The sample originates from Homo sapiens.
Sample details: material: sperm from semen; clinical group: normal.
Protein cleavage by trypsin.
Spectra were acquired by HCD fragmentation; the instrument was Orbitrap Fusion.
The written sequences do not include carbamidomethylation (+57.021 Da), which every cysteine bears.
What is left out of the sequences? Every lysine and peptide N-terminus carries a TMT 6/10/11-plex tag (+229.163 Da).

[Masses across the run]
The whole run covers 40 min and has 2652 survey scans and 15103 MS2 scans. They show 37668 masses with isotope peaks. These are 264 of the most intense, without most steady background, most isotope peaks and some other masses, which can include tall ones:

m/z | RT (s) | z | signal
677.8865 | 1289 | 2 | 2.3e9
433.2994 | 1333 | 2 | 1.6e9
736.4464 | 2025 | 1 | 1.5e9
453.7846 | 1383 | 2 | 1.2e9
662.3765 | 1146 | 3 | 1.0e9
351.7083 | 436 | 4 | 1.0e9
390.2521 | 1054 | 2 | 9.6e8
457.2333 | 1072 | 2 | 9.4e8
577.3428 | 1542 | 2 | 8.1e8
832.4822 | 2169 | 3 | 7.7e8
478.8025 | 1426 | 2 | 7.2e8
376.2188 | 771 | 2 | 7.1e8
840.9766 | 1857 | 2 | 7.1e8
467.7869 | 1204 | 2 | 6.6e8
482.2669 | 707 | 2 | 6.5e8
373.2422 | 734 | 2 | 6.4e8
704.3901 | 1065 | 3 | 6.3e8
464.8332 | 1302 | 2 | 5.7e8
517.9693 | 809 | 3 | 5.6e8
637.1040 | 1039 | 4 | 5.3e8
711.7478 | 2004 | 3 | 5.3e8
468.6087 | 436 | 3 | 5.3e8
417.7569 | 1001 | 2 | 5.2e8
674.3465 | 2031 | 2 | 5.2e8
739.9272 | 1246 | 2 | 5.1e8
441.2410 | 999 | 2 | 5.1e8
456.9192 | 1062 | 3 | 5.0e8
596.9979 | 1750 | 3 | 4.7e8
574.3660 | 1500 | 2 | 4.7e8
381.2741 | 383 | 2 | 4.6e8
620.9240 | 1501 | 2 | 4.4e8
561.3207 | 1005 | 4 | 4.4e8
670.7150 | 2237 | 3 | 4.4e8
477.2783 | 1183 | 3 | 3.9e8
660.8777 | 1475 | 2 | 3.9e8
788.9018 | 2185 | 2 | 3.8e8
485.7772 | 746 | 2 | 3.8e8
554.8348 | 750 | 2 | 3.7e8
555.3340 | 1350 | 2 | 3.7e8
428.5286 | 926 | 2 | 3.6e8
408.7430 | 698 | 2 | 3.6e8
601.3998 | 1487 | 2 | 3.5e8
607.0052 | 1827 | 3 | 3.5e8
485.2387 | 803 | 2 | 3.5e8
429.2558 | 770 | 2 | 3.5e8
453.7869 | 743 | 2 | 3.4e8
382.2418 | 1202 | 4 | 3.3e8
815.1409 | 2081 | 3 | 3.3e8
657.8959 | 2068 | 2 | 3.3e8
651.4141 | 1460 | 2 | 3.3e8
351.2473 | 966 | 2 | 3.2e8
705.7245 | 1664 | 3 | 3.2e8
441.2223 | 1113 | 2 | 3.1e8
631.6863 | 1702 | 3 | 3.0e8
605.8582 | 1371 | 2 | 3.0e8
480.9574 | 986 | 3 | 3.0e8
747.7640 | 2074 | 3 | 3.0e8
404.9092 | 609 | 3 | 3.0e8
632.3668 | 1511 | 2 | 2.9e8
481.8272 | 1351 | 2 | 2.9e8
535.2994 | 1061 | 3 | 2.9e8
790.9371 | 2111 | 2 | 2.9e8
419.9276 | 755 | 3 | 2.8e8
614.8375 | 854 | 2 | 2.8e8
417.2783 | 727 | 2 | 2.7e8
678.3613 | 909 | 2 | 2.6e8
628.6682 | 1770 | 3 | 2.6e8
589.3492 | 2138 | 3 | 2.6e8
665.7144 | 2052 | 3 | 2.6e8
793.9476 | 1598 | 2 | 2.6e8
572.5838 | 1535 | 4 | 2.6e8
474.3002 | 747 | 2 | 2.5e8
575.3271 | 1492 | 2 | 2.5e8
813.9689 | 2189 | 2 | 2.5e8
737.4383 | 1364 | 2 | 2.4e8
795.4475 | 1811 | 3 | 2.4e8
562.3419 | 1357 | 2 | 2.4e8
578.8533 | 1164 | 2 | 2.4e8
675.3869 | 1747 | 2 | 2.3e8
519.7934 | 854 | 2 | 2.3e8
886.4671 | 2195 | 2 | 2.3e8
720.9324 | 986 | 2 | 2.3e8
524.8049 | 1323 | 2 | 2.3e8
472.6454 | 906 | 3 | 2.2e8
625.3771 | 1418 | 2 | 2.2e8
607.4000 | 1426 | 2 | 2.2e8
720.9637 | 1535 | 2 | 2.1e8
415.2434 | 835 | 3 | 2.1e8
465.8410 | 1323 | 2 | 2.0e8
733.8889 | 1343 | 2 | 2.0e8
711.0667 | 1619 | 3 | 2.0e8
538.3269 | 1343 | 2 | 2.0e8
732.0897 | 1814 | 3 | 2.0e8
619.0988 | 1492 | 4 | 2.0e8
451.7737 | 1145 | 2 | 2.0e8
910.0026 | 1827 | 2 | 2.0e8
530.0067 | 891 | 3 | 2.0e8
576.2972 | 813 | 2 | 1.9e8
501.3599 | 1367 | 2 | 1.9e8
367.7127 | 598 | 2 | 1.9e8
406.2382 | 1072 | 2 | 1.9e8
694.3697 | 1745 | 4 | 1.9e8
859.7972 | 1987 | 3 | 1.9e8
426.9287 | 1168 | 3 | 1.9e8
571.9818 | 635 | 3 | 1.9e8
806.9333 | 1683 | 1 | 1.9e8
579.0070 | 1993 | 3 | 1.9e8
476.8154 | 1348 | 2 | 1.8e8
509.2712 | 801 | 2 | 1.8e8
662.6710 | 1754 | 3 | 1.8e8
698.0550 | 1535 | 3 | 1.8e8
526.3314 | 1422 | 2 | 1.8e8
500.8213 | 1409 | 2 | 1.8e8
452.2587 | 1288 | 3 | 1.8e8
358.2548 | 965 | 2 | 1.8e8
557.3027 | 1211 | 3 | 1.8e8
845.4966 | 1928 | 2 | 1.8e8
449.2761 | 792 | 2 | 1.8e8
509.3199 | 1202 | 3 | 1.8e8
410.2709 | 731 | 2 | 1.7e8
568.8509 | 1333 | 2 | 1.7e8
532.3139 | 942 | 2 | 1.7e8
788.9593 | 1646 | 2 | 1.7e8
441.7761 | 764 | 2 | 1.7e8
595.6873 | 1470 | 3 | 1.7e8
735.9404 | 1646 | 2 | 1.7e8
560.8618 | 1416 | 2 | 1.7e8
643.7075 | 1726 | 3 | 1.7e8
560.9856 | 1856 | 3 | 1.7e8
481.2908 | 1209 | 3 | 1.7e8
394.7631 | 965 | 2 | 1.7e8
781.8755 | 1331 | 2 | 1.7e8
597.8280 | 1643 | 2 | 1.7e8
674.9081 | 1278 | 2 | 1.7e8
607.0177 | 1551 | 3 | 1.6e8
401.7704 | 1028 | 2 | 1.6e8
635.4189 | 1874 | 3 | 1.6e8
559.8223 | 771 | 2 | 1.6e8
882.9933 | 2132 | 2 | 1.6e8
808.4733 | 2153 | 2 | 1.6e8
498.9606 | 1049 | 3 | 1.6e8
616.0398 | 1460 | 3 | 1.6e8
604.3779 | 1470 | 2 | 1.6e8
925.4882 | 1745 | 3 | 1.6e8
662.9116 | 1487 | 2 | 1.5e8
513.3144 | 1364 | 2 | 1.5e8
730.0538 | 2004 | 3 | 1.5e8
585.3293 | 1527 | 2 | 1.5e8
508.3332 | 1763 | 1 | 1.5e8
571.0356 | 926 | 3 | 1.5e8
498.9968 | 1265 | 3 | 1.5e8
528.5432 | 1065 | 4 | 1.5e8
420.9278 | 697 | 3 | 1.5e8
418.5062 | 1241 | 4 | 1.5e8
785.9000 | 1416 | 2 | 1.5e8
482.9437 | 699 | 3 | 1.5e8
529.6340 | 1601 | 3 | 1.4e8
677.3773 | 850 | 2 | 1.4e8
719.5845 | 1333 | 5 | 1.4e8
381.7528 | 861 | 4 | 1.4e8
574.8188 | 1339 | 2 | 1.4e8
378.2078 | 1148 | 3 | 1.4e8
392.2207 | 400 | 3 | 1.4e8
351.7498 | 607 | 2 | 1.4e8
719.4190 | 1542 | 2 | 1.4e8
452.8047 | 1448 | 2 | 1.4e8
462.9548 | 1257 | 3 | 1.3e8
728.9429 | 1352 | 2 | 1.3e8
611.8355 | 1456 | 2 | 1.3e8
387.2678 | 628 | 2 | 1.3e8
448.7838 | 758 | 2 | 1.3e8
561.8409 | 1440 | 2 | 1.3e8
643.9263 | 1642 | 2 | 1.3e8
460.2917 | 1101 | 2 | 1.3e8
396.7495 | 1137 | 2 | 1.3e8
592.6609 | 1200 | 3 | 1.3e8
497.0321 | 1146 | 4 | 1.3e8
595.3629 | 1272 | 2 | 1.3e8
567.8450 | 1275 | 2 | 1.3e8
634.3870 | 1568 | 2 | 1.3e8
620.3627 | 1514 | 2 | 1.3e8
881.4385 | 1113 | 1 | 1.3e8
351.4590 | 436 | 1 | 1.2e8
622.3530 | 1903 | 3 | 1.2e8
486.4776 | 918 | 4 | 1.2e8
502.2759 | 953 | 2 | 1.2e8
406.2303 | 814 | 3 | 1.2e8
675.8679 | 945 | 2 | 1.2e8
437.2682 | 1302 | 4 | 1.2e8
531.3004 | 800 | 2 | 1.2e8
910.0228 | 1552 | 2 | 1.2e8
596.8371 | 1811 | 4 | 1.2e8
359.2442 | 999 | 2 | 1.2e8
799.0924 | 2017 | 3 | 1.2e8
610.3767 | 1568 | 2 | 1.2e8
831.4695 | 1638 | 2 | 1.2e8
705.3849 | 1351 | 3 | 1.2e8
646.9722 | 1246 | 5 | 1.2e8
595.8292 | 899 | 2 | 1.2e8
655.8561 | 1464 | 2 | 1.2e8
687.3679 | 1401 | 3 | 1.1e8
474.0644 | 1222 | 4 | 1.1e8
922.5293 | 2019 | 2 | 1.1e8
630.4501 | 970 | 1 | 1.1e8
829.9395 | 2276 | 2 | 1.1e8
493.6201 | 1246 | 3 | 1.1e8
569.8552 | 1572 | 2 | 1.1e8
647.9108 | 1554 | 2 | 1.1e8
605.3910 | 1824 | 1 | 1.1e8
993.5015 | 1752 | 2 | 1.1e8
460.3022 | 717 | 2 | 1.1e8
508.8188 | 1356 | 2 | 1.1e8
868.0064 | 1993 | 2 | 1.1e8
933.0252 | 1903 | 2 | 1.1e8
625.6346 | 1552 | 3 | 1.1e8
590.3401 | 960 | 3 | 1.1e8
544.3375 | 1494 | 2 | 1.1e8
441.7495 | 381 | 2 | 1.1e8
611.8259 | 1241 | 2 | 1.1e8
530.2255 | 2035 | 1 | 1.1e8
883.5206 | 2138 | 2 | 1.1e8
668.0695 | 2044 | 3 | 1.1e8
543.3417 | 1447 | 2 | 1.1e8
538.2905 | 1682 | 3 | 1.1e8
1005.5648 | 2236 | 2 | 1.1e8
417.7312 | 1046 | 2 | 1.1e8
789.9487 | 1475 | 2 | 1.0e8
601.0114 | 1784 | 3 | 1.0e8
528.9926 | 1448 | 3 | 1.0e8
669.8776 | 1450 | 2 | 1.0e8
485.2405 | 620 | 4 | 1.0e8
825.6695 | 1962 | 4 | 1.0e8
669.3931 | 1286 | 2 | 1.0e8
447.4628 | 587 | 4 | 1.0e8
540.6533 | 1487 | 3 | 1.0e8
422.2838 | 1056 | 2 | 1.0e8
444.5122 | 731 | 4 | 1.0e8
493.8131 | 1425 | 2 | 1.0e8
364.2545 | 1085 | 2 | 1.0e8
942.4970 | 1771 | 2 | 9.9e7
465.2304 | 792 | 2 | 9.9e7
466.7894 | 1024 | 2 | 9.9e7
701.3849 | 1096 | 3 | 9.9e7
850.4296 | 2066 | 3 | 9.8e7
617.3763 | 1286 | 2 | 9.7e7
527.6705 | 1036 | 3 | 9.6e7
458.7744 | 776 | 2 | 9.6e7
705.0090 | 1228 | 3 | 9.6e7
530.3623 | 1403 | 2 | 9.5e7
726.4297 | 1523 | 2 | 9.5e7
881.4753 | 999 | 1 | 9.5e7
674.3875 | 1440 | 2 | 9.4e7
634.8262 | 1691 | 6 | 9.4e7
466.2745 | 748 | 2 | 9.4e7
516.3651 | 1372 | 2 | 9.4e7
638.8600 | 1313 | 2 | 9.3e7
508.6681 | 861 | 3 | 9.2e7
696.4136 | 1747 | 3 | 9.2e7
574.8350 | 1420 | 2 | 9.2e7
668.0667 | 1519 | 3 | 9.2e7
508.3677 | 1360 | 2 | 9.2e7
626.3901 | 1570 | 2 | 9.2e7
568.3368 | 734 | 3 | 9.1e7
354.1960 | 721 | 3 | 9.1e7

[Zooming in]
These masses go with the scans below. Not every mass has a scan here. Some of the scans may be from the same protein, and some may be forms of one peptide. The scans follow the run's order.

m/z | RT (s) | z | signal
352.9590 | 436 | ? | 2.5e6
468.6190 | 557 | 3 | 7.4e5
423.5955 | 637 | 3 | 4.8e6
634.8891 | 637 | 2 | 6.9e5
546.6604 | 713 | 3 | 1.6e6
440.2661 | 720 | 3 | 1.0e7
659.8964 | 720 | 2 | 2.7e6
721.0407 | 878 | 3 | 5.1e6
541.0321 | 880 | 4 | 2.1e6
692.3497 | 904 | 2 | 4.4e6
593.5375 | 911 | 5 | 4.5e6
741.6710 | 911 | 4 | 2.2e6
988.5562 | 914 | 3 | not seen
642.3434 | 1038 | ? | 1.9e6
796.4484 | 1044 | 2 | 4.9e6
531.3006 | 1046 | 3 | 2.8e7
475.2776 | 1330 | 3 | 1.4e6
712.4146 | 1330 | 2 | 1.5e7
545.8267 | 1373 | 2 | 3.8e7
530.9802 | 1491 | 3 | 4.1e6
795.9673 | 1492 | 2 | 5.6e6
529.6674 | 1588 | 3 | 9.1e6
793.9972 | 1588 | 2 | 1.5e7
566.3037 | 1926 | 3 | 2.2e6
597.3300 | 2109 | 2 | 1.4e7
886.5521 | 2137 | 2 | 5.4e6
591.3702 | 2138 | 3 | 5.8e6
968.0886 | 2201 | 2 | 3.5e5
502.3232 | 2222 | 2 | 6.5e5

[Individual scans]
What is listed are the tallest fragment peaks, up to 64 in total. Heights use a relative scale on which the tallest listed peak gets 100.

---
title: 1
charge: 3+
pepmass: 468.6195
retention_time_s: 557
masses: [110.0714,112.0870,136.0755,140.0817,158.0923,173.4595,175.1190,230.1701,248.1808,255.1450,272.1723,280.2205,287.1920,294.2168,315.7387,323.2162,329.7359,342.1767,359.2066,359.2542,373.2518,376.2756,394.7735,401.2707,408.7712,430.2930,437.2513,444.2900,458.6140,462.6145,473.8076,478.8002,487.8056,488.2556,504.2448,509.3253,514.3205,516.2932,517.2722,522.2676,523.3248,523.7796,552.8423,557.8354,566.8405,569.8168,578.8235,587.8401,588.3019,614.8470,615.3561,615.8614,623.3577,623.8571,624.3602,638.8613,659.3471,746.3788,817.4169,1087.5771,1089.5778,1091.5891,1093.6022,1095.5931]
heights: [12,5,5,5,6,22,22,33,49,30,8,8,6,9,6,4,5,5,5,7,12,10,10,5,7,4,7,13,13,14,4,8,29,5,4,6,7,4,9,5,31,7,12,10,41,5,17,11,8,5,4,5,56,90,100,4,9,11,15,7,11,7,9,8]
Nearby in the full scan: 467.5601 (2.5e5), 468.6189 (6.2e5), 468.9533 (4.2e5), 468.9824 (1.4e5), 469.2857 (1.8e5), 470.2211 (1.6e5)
Best candidate: KASAASASPR, firm
Peaks accounted for:
112.09 immonium R-17
158.09 y1-17
175.12 y1
230.17 tag ion
255.15 y2-17
272.17 y2
294.22 b1^2
329.74 b2^2
342.18 y3-17
359.21 y3
373.25 b3^2
408.77 b4^2
444.29 b5^2
462.61 parent-18^3
478.80 b6-18^2
487.81 b6^2
514.32 b7-18^2
517.27 y5
523.32 b7^2
557.84 b8-18^2
566.84 b8^2
659.35 y7
746.38 y8
817.42 y9

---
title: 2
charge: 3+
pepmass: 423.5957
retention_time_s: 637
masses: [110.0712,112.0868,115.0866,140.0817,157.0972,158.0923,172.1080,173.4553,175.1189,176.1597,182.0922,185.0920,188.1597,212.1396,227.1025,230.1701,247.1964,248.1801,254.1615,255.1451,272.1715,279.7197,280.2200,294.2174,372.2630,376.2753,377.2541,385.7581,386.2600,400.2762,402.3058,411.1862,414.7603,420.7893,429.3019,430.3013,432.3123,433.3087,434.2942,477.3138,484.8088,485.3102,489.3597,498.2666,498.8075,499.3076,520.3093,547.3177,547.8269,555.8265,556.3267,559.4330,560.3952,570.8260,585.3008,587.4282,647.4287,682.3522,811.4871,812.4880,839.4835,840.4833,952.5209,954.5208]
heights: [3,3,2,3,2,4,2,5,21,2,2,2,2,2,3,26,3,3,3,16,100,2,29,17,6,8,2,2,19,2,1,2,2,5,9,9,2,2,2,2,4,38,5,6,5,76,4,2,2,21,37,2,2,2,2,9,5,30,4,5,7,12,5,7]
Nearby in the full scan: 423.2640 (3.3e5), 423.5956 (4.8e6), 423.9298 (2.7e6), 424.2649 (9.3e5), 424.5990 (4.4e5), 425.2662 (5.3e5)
Best candidate: KPSPEPR, firm
Peaks accounted for:
112.09 immonium R-17
157.10 internal-PS-28
158.09 y1-17
175.12 y1
185.09 internal-PS
227.10 internal-PE
230.17 tag ion
254.16 y2-18
255.15 y2-17
272.17 y2
294.22 b1^2
377.25 b3-18^2
386.26 b3^2
411.19 internal-PSPE
498.27 y4
499.31 b5^2
559.43 a1
585.30 y5
587.43 b1
682.35 y6

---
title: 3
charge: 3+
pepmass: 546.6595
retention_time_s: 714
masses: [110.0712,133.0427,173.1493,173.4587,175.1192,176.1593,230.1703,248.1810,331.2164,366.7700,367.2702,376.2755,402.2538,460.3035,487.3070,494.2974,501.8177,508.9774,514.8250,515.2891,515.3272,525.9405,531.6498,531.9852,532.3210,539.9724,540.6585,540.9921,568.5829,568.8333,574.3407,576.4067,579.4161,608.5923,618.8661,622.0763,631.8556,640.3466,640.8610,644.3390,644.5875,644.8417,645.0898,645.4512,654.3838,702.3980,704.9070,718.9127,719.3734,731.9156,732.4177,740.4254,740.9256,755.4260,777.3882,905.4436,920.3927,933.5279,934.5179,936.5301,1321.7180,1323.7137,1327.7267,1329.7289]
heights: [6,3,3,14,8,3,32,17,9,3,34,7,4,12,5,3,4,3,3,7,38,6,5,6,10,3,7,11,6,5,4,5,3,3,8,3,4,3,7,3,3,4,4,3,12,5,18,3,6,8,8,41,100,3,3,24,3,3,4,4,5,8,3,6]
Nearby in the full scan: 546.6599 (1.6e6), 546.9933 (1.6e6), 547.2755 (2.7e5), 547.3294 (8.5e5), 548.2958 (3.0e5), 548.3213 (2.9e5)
Best candidate: TASTEADKK, firm
Peaks accounted for:
230.17 tag ion
331.22 b1
367.27 y2^2
376.28 y1
402.25 b2
460.30 y4^2
540.66 parent-18^3
540.99 parent-17^3
618.87 y7^2
631.86 b8^2
654.38 y8^2
719.37 b5
905.44 b7

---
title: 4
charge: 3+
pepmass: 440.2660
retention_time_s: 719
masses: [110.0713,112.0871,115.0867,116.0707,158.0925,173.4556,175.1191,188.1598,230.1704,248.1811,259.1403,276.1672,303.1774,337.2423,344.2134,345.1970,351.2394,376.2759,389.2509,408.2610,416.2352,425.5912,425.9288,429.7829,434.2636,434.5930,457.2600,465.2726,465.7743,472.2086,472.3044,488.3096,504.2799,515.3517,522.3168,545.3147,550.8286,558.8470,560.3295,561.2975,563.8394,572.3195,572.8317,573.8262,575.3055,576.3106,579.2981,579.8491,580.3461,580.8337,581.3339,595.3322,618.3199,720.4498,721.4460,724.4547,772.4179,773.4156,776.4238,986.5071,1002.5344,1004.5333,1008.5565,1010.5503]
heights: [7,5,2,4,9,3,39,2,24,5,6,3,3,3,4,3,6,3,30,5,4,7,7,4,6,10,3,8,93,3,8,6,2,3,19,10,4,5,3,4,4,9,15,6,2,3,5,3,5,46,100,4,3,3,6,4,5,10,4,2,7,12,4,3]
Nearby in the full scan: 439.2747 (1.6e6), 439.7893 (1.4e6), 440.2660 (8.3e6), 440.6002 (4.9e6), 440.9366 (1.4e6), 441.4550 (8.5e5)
Best candidate: NKNDLTR, firm
Peaks accounted for:
112.09 immonium R-17
158.09 y1-17
175.12 y1
230.17 tag ion
259.14 y2-17
276.17 y2
344.21 b1
351.24 b2^2
389.25 y3
408.26 b3^2
434.26 parent-18^3
434.59 parent-17^3
457.26 b4-17^2
465.77 b4^2
504.28 y4
522.32 b5^2
563.84 b6-18^2
618.32 y5

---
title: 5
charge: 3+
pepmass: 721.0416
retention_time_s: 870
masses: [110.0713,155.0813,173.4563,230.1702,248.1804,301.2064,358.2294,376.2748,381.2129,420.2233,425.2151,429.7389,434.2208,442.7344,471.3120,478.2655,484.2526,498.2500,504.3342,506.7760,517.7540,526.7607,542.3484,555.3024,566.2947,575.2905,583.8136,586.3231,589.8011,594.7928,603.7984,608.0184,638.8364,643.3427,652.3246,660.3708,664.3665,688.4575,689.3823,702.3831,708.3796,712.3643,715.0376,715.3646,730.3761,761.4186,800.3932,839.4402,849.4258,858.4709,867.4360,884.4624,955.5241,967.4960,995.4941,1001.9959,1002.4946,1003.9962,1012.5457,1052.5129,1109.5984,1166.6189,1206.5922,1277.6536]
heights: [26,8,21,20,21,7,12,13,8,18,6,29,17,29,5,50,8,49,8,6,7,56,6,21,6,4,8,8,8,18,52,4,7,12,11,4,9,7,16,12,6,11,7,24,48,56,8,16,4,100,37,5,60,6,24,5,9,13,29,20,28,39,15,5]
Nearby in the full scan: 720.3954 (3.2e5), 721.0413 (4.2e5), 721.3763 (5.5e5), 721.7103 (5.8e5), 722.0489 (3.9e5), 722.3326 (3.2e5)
Best candidate: AGPMGSHQGPGPPPCQK, firm
Peaks accounted for:
110.07 immonium H
155.08 internal-GP
230.17 tag ion
301.21 b1
358.23 b2
376.27 y1
381.21 y4^2
425.22 b7-18^2
429.74 y5^2
434.22 b7^2
478.27 y6^2
498.25 b8^2
504.33 y2
506.78 y7^2
517.75 b9-18^2
526.76 b9^2
555.30 y8^2
575.29 b10^2
583.81 y9^2
586.32 b4
594.79 b11-18^2
603.80 b11^2
643.34 b5
652.32 b12^2
664.37 y3
702.38 a6
712.36 b6-18
715.04 parent-18^3
715.36 parent-17^3
730.38 b6
761.42 y4
839.44 a7
849.43 b7-18
858.47 y5
867.44 b7
955.52 y6
967.50 a8
995.49 b8
1012.55 y7
1052.51 b9
1109.60 y8
1166.62 y9
1206.59 b11
1277.65 y10-17

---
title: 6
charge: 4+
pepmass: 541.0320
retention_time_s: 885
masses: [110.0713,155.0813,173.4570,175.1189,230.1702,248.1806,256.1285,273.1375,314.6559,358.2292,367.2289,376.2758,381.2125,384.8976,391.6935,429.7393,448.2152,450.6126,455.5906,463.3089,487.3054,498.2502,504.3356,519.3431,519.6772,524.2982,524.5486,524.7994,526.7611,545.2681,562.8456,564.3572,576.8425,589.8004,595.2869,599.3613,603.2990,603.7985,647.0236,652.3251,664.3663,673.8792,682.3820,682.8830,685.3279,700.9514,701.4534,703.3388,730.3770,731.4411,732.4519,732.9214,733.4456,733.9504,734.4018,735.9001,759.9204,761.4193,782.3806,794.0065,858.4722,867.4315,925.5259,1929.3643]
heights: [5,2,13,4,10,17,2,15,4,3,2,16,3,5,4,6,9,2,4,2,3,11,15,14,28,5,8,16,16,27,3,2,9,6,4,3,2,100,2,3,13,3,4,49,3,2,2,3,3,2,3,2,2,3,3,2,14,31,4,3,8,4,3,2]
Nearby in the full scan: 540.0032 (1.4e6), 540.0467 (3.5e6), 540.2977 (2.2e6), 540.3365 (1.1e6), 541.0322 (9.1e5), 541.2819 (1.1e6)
Same neutral mass as scan 5, in a different charge state and at about the same time. Shared peaks include that scan's b12^2, y1, y2, y3, y4, y4^2, y5 and y5^2.
Best candidate: AGPMGSHQGPGPPPCQK, firm
Peaks accounted for:
110.07 immonium H
155.08 internal-GP
230.17 tag ion
358.23 b2
376.28 y1
381.21 y4^2
429.74 y5^2
487.31 y2-17
498.25 b8^2
504.34 y2
526.76 b9^2
595.29 b11-17^2
603.80 b11^2
652.33 b12^2
664.37 y3
730.38 b6
761.42 y4
858.47 y5
867.43 b7

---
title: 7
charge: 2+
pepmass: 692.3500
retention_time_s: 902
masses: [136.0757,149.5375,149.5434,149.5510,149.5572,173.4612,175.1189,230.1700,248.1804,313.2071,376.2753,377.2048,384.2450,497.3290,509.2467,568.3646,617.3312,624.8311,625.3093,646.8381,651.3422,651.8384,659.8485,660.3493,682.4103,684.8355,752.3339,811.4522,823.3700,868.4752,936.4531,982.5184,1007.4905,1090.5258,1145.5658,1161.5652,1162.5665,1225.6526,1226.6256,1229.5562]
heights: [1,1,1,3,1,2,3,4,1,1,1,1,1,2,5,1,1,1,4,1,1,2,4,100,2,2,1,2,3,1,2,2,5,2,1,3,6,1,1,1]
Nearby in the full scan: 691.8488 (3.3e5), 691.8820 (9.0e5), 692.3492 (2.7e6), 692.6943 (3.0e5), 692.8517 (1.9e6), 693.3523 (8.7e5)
Best candidate: M[Oxidation]ALANEGNYR, good
Peaks accounted for:
136.08 immonium Y
175.12 y1
230.17 tag ion
377.20 b1
384.25 b2-64
497.33 b3-64
509.25 y4
568.36 b4-64
660.35 parent-64^2
682.41 b5-64
752.33 y6
811.45 b6-64
823.37 y7
868.48 b7-64
936.45 y8
982.52 b8-64
1007.49 y9

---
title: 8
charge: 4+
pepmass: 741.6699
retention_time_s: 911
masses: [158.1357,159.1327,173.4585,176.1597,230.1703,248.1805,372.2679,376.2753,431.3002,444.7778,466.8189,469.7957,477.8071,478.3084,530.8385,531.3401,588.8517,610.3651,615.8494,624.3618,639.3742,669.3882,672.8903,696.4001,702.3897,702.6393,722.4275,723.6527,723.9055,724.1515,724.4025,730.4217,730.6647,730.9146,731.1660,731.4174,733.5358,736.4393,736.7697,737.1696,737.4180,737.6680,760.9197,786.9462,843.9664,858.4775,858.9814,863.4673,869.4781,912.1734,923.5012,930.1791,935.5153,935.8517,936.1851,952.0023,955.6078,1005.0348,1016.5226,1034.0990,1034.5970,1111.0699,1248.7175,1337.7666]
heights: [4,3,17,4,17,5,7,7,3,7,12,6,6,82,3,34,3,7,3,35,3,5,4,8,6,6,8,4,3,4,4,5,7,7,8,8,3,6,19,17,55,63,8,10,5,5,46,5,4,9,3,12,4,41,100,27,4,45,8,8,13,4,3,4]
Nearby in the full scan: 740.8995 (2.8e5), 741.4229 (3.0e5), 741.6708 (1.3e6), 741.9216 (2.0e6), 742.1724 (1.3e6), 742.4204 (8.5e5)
Best candidate: RKPDYEPVENTDEAQKK, firm
Peaks accounted for:
230.17 tag ion
372.27 b2^2
376.28 y1
431.30 y3^2
466.82 y4^2
469.80 b4-17^2
478.31 b4^2
531.34 y5^2
588.85 y6^2
615.85 b6-17^2
624.36 b6^2
639.37 y7^2
672.89 b7^2
696.40 y8^2
722.43 b8^2
733.54 y2
737.17 parent-18^4
737.42 parent-17^4
737.67 parent-17^4 M+1
760.92 y9^2
786.95 b9^2
843.97 b10^2
858.98 y11^2
863.47 b16^3
923.50 y12^2
952.00 b12^2
955.61 b4
1005.03 y13^2
1016.52 b13^2
1111.07 y15^2

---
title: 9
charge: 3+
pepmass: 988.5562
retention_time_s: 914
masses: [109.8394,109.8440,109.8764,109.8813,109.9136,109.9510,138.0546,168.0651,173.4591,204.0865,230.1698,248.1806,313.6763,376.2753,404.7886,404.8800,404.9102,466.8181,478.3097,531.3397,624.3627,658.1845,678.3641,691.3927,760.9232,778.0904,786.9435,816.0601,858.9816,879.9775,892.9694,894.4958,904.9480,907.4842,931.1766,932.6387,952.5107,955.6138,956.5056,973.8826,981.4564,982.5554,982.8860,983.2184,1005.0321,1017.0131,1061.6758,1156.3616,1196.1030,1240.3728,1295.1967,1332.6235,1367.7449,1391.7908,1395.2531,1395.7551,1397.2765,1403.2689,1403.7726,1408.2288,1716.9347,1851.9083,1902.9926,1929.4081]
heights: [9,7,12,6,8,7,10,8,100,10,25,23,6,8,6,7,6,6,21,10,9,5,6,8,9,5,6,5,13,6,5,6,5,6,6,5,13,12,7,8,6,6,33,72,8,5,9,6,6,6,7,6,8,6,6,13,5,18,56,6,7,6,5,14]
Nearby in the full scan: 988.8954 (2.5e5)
The same neutral mass as scan 8, in a different charge state and at about the same time. Recurring here: scan 8's b6^2, b9^2, y1, y4^2, y5^2, y9^2, y11^2 and y13^2.
Best candidate: RKPDYEPVENTDEAQKK, firm
Peaks accounted for:
230.17 tag ion
376.28 y1
466.82 y4^2
478.31 b4^2
531.34 y5^2
624.36 b6^2
760.92 y9^2
786.94 b9^2
858.98 y11^2
894.50 b11^2
932.64 y4
955.61 b4
982.56 parent-18^3
982.89 parent-17^3
983.22 parent-17^3 M+1
1005.03 y13^2
1061.68 y5
1391.79 y8
1716.93 y11
1902.99 b12

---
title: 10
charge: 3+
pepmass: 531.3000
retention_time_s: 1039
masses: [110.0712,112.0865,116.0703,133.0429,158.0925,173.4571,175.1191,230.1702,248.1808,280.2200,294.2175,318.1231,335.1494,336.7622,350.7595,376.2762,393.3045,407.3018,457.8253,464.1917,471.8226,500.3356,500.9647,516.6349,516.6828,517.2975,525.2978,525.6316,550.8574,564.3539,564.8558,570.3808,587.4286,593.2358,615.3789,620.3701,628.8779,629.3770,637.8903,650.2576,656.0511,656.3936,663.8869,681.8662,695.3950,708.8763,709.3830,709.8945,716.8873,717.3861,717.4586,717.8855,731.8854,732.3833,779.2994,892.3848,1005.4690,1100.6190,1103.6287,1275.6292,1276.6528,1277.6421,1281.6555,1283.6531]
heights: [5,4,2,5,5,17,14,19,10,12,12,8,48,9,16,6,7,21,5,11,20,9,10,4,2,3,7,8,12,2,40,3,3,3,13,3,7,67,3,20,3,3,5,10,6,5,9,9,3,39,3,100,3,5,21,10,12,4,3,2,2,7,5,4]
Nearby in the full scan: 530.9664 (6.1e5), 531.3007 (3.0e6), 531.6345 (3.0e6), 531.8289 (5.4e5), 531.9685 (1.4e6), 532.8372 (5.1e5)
Best candidate: KLLEGEECR, firm
Peaks accounted for:
112.09 immonium R-17
133.04 immonium C(cam)
158.09 y1-17
175.12 y1
230.17 tag ion
294.22 b1^2
318.12 y2-17
335.15 y2
350.76 b2^2
407.30 b3^2
464.19 y3
471.82 b4^2
500.34 b5^2
525.30 parent-18^3
525.63 parent-18^3 M+1
564.86 b6^2
587.43 b1
593.24 y4
620.37 b7-18^2
629.38 b7^2
650.26 y5
779.30 y6
892.38 y7
1005.47 y8

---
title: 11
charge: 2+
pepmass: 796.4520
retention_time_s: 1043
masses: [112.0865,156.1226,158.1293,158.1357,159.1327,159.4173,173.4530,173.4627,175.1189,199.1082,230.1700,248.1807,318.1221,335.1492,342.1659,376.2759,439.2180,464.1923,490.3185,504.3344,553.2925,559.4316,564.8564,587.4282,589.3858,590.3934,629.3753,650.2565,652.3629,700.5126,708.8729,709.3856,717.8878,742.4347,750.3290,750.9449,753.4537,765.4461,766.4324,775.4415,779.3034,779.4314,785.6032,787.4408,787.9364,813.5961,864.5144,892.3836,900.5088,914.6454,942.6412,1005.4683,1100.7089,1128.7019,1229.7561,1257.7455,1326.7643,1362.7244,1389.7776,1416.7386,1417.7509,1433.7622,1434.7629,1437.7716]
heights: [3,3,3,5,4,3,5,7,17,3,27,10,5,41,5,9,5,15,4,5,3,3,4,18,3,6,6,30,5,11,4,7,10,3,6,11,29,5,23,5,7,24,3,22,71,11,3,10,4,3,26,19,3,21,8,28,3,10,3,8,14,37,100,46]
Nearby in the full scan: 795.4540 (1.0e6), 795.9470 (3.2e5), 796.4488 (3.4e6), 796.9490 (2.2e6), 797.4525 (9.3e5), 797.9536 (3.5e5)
The same neutral mass as scan 10, at another charge and at about the same time. Shared peaks include scan 10's b7^2, y1, y2, y3, y5, y6, y7 and y8.
Best candidate: KLLEGEECR, firm
Peaks accounted for:
112.09 immonium R-17
175.12 y1
230.17 tag ion
318.12 y2-17
335.15 y2
464.19 y3
559.43 a1
564.86 b6^2
587.43 b1
629.38 b7^2
650.26 y5
700.51 b2
709.39 b8^2
779.30 y6
785.60 a3
787.44 parent-18^2
787.94 parent-17^2
813.60 b3
892.38 y7
914.65 a4
942.64 b4
1005.47 y8
1100.71 a6
1128.70 b6
1229.76 a7
1257.75 b7

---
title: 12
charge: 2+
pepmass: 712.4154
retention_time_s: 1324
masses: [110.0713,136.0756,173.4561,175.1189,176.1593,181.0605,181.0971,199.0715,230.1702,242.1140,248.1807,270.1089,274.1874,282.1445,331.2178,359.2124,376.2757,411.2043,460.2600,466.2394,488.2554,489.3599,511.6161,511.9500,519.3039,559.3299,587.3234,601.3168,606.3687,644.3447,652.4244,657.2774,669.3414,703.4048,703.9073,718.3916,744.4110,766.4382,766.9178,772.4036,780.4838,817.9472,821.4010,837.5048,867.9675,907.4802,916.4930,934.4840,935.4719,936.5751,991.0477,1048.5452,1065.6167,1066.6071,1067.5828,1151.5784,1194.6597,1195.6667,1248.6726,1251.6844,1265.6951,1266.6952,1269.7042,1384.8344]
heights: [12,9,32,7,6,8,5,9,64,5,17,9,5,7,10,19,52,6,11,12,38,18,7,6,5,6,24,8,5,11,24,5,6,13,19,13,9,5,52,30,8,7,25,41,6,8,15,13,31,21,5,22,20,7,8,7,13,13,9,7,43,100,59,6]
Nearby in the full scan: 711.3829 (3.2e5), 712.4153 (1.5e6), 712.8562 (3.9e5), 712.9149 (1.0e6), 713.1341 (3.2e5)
Best candidate: EEVGQYLK, firm
Peaks accounted for:
136.08 immonium Y
230.17 tag ion
331.22 a1
359.21 b1
376.28 y1
460.26 a2
488.26 b2
489.36 y2
559.33 a3
587.32 b3
644.34 b4
652.42 y3
703.40 parent-18^2
703.91 parent-17^2
744.41 a5
772.40 b5
780.48 y4
837.50 y5
935.47 b6
936.58 y6
1048.55 b7
1065.62 y7

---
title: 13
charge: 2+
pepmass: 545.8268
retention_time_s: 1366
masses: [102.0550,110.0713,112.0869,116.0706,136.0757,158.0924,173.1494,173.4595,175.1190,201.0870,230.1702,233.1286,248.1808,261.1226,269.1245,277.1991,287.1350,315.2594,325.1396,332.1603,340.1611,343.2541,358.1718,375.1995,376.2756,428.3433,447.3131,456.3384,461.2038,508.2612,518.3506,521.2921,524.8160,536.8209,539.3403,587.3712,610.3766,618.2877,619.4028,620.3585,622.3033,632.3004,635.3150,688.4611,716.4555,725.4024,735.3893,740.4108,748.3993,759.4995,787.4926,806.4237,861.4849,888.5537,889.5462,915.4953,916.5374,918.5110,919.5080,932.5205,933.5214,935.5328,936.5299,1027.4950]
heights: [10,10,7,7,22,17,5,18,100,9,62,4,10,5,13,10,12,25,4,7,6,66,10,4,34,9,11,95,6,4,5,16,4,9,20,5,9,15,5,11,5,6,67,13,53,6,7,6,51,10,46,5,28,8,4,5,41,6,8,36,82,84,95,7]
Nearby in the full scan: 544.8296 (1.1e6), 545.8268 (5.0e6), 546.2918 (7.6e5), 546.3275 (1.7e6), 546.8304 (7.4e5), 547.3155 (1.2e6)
Best candidate: LLPYAER, good
Peaks accounted for:
102.06 immonium E
112.09 immonium R-17
136.08 immonium Y
158.09 y1-17
175.12 y1
201.09 internal-AE
230.17 tag ion
261.12 y4-17^2
287.14 y2-17
315.26 a1
332.16 internal-PYA
343.25 b1
358.17 y3-17
375.20 y3
428.34 a2
456.34 b2
461.20 internal-PYAE
536.82 parent-18^2
618.29 y5-17
635.32 y5
688.46 a4
716.46 b4
748.40 y6
759.50 a5
787.49 b5
916.54 b6

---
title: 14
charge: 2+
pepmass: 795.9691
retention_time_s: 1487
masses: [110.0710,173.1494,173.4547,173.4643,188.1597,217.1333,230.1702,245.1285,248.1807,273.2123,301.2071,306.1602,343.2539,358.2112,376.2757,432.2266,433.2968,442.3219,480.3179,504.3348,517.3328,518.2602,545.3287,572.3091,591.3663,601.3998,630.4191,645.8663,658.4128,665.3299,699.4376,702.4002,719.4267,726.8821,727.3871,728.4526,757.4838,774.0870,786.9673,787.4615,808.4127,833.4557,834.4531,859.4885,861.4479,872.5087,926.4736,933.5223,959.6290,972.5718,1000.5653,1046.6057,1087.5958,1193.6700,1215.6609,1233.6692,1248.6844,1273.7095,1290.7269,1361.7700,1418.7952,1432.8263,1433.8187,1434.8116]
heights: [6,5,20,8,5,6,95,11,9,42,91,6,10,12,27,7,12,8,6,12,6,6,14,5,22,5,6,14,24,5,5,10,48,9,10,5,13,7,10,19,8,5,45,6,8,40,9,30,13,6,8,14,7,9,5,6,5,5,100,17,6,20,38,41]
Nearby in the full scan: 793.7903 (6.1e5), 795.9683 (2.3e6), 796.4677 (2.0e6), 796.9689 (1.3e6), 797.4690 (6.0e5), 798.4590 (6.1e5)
Best candidate: APFLVDQSQK, firm
Peaks accounted for:
217.13 internal-PF-28
230.17 tag ion
245.13 internal-PF
273.21 a1
301.21 b1
358.21 internal-PFL
376.28 y1
504.33 y2
517.33 a3
545.33 b3
572.31 internal-PFLVD
591.37 y3
630.42 a4
645.87 y9^2
658.41 b4
702.40 y4-17
719.43 y4
757.48 b5
786.97 parent-18^2
834.45 y5
872.51 b6
933.52 y6
972.57 a7
1000.57 b7
1046.61 y7
1087.60 b8
1193.67 y8
1215.66 b9
1273.71 y9-17
1290.73 y9

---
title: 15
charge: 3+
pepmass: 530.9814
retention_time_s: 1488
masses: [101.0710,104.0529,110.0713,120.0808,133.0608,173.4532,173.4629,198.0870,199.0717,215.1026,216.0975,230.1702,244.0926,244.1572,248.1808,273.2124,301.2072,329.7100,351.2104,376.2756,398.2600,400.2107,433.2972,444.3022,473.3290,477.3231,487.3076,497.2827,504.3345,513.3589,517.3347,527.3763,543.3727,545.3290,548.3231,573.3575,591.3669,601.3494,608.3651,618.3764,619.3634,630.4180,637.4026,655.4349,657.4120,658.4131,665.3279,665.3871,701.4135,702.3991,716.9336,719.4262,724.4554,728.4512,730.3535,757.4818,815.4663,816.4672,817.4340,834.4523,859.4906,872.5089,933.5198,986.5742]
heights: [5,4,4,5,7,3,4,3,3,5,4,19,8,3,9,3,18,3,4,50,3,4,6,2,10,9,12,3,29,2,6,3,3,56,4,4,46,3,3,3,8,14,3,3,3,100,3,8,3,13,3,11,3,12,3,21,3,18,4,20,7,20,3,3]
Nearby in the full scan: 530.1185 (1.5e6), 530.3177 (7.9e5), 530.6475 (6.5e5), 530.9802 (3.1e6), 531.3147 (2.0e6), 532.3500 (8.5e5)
The same neutral mass as scan 14, in a different charge state and at about the same time. Recurring here: scan 14's b5, b6, y1, y2, y3, y4, y5 and y6.
Best candidate: APFLVDQSQK, firm
Peaks accounted for:
101.07 immonium Q
120.08 immonium F
198.09 internal-QS-18
215.10 internal-VD
216.10 internal-QS
230.17 tag ion
244.09 internal-DQ
244.16 y2-17^2
273.21 a1
301.21 b1
351.21 y4-18^2
376.28 y1
398.26 b2
487.31 y2-17
504.33 y2
517.33 a3
545.33 b3
573.36 y3-18
591.37 y3
630.42 a4
658.41 b4
701.41 y4-18
702.40 y4-17
719.43 y4
757.48 b5
834.45 y5
872.51 b6
933.52 y6

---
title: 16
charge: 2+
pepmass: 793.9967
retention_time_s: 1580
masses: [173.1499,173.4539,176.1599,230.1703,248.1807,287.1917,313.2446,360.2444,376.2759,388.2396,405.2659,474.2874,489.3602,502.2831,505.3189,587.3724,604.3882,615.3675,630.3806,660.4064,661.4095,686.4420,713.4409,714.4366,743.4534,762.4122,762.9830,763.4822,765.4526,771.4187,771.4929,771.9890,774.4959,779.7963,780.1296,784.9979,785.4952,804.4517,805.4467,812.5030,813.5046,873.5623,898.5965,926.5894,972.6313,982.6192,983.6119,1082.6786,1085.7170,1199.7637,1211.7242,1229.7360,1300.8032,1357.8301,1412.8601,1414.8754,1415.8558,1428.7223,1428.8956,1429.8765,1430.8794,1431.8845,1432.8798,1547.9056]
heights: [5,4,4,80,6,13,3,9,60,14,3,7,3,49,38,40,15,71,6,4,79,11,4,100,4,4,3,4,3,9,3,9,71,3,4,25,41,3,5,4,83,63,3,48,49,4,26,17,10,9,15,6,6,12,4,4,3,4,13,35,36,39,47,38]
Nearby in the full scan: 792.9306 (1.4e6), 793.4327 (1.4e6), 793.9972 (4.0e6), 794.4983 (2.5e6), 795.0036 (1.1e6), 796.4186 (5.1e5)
Best candidate: GTNIVVLGVEK, firm
Peaks accounted for:
230.17 tag ion
287.19 b1
360.24 a2
376.28 y1
388.24 b2
474.29 a3
502.28 b3
505.32 y2
587.37 a4
604.39 y3
615.37 b4
661.41 y4
686.44 a5
714.44 b5
774.50 y5
785.00 parent-18^2
785.50 parent-18^2 M+1
813.50 b6
873.56 y6
898.60 a7
926.59 b7
972.63 y7
983.61 b8
1082.68 b9
1085.72 y8
1199.76 y9
1211.72 b10
1300.80 y10

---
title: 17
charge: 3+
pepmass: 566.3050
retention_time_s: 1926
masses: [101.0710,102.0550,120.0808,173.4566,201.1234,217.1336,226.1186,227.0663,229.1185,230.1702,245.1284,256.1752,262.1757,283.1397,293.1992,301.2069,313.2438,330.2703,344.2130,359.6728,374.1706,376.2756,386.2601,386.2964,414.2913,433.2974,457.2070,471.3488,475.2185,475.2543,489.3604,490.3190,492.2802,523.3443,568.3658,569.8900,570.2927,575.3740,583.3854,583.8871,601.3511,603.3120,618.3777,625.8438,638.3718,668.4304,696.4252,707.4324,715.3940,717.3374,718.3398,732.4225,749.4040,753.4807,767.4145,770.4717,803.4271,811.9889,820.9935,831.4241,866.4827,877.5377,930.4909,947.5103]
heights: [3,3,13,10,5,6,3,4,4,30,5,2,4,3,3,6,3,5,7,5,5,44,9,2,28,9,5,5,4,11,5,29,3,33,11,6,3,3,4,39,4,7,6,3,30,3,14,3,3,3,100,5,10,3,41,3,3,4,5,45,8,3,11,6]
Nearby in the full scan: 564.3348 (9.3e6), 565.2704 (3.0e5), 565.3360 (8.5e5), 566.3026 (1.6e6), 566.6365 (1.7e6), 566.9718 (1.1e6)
Best candidate: NMQDLVEDFK, firm
Peaks accounted for:
101.07 immonium Q
102.06 immonium E
120.08 immonium F
201.12 internal-DL-28
229.12 internal-DL
230.17 tag ion
262.18 y2^2
344.21 b1
376.28 y1
475.25 b2
523.34 y2
603.31 b3
638.37 y3
718.34 b4
749.40 y4-18
767.41 y4
803.43 a5
831.42 b5
866.48 y5
930.49 b6

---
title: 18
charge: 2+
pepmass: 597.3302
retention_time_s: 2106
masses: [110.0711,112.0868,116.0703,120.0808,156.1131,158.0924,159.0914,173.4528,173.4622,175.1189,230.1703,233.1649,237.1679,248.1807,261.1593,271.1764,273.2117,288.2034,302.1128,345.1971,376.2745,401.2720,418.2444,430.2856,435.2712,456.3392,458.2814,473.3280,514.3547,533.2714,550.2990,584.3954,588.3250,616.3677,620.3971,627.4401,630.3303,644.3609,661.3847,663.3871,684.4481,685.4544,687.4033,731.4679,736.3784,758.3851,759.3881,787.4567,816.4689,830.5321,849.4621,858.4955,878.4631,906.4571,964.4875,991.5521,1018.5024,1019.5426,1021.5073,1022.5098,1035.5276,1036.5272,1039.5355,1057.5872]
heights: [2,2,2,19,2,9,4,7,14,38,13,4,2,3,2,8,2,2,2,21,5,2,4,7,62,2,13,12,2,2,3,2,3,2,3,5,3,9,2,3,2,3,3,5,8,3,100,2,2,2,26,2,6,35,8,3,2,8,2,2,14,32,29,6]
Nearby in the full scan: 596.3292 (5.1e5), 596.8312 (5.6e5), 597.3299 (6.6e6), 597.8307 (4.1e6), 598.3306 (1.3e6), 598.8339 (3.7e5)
Best candidate: DIWDFLR, firm
Peaks accounted for:
112.09 immonium R-17
120.08 immonium F
158.09 y1-17
159.09 immonium W
175.12 y1
230.17 tag ion
233.16 internal-FL-28
261.16 internal-FL
271.18 y2-17
288.20 y2
302.11 internal-WD
345.20 b1
418.24 y3-17
430.29 a2
435.27 y3
458.28 b2
533.27 y4-17
550.30 y4
588.33 parent-18^2
616.37 a3
644.36 b3
736.38 y5
759.39 b4
849.46 y6
878.46 a5
906.46 b5
991.55 a6
1019.54 b6

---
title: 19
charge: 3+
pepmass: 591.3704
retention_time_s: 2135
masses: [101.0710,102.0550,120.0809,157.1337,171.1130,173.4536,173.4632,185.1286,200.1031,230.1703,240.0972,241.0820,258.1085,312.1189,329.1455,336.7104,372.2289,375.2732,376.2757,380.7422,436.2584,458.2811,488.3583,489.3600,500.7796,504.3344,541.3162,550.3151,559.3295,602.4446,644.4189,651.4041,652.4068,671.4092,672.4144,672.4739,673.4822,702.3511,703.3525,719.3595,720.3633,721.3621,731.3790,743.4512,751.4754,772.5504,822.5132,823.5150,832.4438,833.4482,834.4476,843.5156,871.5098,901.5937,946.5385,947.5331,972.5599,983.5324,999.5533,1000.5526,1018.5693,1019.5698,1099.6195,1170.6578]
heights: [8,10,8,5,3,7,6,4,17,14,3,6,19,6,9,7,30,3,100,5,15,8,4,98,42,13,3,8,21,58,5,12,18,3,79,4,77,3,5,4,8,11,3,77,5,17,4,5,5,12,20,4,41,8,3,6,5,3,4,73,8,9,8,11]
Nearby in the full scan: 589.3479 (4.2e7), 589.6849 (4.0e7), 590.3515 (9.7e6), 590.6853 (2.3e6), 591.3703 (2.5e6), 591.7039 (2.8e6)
Best candidate: LDTLAQEVALLK, firm
Peaks accounted for:
101.07 immonium Q
102.06 immonium E
157.13 internal-LA-28
171.11 internal-VA
185.13 internal-LA
200.10 internal-AQ
230.17 tag ion
240.10 internal-QE-18
258.11 internal-QE
329.15 internal-AQE
376.28 y1
458.28 b2
489.36 y2
541.32 b3-18
559.33 b3
602.44 y3
644.42 a4
672.41 b4
673.48 y4
743.45 b5
772.55 y5
843.52 a6
871.51 b6
901.59 y6
972.56 a7
983.53 b7-17
1000.55 b7
1099.62 b8
1170.66 b9

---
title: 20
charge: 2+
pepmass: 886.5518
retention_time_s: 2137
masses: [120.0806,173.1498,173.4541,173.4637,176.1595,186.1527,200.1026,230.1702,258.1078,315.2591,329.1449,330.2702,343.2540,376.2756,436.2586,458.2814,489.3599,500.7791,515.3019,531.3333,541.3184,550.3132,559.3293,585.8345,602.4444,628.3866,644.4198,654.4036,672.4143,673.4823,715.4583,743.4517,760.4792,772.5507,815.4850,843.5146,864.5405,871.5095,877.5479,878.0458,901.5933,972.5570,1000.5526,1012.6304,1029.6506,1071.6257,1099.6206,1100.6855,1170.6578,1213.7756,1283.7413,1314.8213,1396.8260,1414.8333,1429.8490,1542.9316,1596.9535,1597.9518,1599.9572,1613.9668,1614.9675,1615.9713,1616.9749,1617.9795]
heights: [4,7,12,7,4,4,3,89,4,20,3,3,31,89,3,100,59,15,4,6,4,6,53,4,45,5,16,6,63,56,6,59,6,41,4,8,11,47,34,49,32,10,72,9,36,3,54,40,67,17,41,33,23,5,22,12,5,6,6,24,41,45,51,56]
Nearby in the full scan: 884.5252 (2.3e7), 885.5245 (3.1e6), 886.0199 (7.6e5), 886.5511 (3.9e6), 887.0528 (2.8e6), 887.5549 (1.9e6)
The same neutral mass as scan 19, at another charge and at about the same time. Recurring here: that scan's b8, b9, y1, y2, y3, y4, y5 and y6.
Best candidate: LDTLAQEVALLK, firm
Peaks accounted for:
200.10 internal-AQ
230.17 tag ion
258.11 internal-QE
315.26 a1
329.14 internal-AQE
343.25 b1
376.28 y1
458.28 b2
489.36 y2
531.33 a3
541.32 b3-18
559.33 b3
602.44 y3
644.42 a4
654.40 b4-18
672.41 b4
673.48 y4
715.46 a5
743.45 b5
772.55 y5
843.51 a6
871.51 b6
877.55 parent-18^2
878.05 parent-17^2
901.59 y6
972.56 a7
1000.55 b7
1012.63 y7-17
1029.65 y7
1071.63 a8
1099.62 b8
1100.69 y8
1170.66 b9
1213.78 y9
1283.74 b10
1314.82 y10
1396.83 b11
1429.85 y11

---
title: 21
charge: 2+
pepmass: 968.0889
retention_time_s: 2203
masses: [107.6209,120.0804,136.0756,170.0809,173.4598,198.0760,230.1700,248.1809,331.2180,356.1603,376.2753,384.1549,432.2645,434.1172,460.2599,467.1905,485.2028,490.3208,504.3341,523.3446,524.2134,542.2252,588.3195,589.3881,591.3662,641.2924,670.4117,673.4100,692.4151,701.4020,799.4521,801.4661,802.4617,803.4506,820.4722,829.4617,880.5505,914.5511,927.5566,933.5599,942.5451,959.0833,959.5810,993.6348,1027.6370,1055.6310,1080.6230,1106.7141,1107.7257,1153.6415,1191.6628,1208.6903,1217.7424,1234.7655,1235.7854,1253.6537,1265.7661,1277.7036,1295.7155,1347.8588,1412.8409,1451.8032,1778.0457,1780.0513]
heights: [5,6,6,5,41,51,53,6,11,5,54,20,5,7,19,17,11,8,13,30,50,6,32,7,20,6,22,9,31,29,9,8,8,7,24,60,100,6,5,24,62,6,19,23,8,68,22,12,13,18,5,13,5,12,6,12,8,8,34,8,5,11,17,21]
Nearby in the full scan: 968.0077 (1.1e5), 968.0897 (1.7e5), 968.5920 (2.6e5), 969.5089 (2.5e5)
Best candidate: TEQLQLLPLFFK, firm
Peaks accounted for:
120.08 immonium F
230.17 tag ion
331.22 b1
376.28 y1
432.26 a2
460.26 b2
523.34 y2
588.32 b3
670.41 y3
673.41 a4
701.40 b4
801.47 a5
829.46 b5
880.55 y5
914.55 a6
942.55 b6
959.08 parent-18^2
959.58 parent-17^2
993.63 y6
1027.64 a7
1055.63 b7
1106.71 y7
1107.73 y7 M+1
1217.74 y8-17
1234.77 y8
1265.77 b9
1347.86 y9
1412.84 b10

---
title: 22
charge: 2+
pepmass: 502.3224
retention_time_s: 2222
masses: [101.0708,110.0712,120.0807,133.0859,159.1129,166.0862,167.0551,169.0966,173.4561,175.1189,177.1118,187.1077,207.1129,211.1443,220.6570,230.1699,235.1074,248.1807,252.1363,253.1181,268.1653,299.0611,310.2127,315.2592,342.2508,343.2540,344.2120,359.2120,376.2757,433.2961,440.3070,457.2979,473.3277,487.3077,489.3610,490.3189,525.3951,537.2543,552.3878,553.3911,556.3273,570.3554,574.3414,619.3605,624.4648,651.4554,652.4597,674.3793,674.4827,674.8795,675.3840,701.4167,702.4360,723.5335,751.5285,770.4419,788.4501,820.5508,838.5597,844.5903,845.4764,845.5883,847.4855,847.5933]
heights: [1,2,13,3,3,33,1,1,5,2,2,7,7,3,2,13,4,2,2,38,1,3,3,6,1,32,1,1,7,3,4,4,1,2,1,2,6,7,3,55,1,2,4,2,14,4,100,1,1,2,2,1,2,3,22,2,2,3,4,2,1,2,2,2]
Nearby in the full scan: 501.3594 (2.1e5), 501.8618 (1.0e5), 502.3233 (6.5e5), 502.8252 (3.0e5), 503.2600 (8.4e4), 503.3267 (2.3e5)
Best candidate: LPLVVSF, firm
Peaks accounted for:
120.08 immonium F
159.11 internal-VS-28
166.09 y1
169.10 internal-VS-18
187.11 internal-VS
211.14 internal-PL
230.17 tag ion
235.11 y2-18
253.12 y2
310.21 internal-PLV
315.26 a1
343.25 b1
440.31 b2
525.40 a3
553.39 b3
624.46 a4
652.46 b4
723.53 a5
751.53 b5
820.55 b6-18
838.56 b6

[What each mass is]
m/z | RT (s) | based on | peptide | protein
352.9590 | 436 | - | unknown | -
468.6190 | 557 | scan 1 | KASAASASPR | GARIN5B
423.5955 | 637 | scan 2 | KPSPEPR | TJP2
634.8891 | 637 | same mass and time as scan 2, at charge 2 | KPSPEPR | TJP2
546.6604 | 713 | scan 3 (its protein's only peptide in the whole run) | TASTEADKK | THOP1 (rests on one peptide)
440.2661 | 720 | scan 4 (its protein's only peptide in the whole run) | NKNDLTR | CASP3 (rests on one peptide)
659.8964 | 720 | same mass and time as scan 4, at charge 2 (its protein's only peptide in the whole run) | NKNDLTR | CASP3 (rests on one peptide)
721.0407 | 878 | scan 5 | AGPMGSHQGPGPPPCQK | GARIN5B
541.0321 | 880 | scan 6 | AGPMGSHQGPGPPPCQK | GARIN5B
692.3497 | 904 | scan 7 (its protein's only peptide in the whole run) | M[Oxidation]ALANEGNYR | NADSYN1 (rests on one peptide)
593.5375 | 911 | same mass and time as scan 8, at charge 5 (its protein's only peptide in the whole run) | RKPDYEPVENTDEAQKK | ARFGAP3 (rests on one peptide)
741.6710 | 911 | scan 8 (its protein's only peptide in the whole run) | RKPDYEPVENTDEAQKK | ARFGAP3 (rests on one peptide)
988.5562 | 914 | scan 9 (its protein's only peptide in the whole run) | RKPDYEPVENTDEAQKK | ARFGAP3 (rests on one peptide)
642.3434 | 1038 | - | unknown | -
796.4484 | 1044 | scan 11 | KLLEGEECR | KRT5 (or a close relative), a contaminant
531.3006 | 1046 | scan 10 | KLLEGEECR | KRT5 (or a close relative), a contaminant
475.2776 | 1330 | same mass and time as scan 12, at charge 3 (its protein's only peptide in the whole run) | EEVGQYLK | PTRHD1 (rests on one peptide)
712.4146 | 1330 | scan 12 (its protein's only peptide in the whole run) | EEVGQYLK | PTRHD1 (rests on one peptide)
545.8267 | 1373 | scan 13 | LLPYAER | PSME4
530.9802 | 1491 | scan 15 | APFLVDQSQK | GARIN5B
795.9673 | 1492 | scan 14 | APFLVDQSQK | GARIN5B
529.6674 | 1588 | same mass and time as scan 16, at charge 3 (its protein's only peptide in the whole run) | GTNIVVLGVEK | PSMA8 (rests on one peptide)
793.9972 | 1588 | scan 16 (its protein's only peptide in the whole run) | GTNIVVLGVEK | PSMA8 (rests on one peptide)
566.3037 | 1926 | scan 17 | NMQDLVEDFK | KRT5 (or a close relative), a contaminant
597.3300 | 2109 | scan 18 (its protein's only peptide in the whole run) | DIWDFLR | FLAD1 (rests on one peptide)
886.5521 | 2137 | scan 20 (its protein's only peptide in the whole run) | LDTLAQEVALLK | CLEC3B (rests on one peptide)
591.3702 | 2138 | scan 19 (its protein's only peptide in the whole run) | LDTLAQEVALLK | CLEC3B (rests on one peptide)
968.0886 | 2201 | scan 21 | TEQLQLLPLFFK | PSME4
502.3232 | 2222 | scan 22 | LPLVVSF | LAMTOR3

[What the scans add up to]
- Scans 1, 5, 6, 14 and 15: 3 peptides of Golgi-associated RAB2 interactor protein 5B (GARIN5B, Q8N5Q1). These scans cover residues 385-401, 412-421 and 481-490 of its 922 residues.
- Scans 10, 11 and 17: 2 peptides of Keratin, type II cytoskeletal 5 (KRT5, P13647), a common contaminant. These scans cover residues 246-255 and 472-480 of its 590 residues. 1 of the peptides could also come from a close relative.
- Scans 13 and 21: 2 peptides of Proteasome activator complex subunit 4 (PSME4, Q14997). These scans cover residues 37-43 and 1594-1605 of its 1843 residues.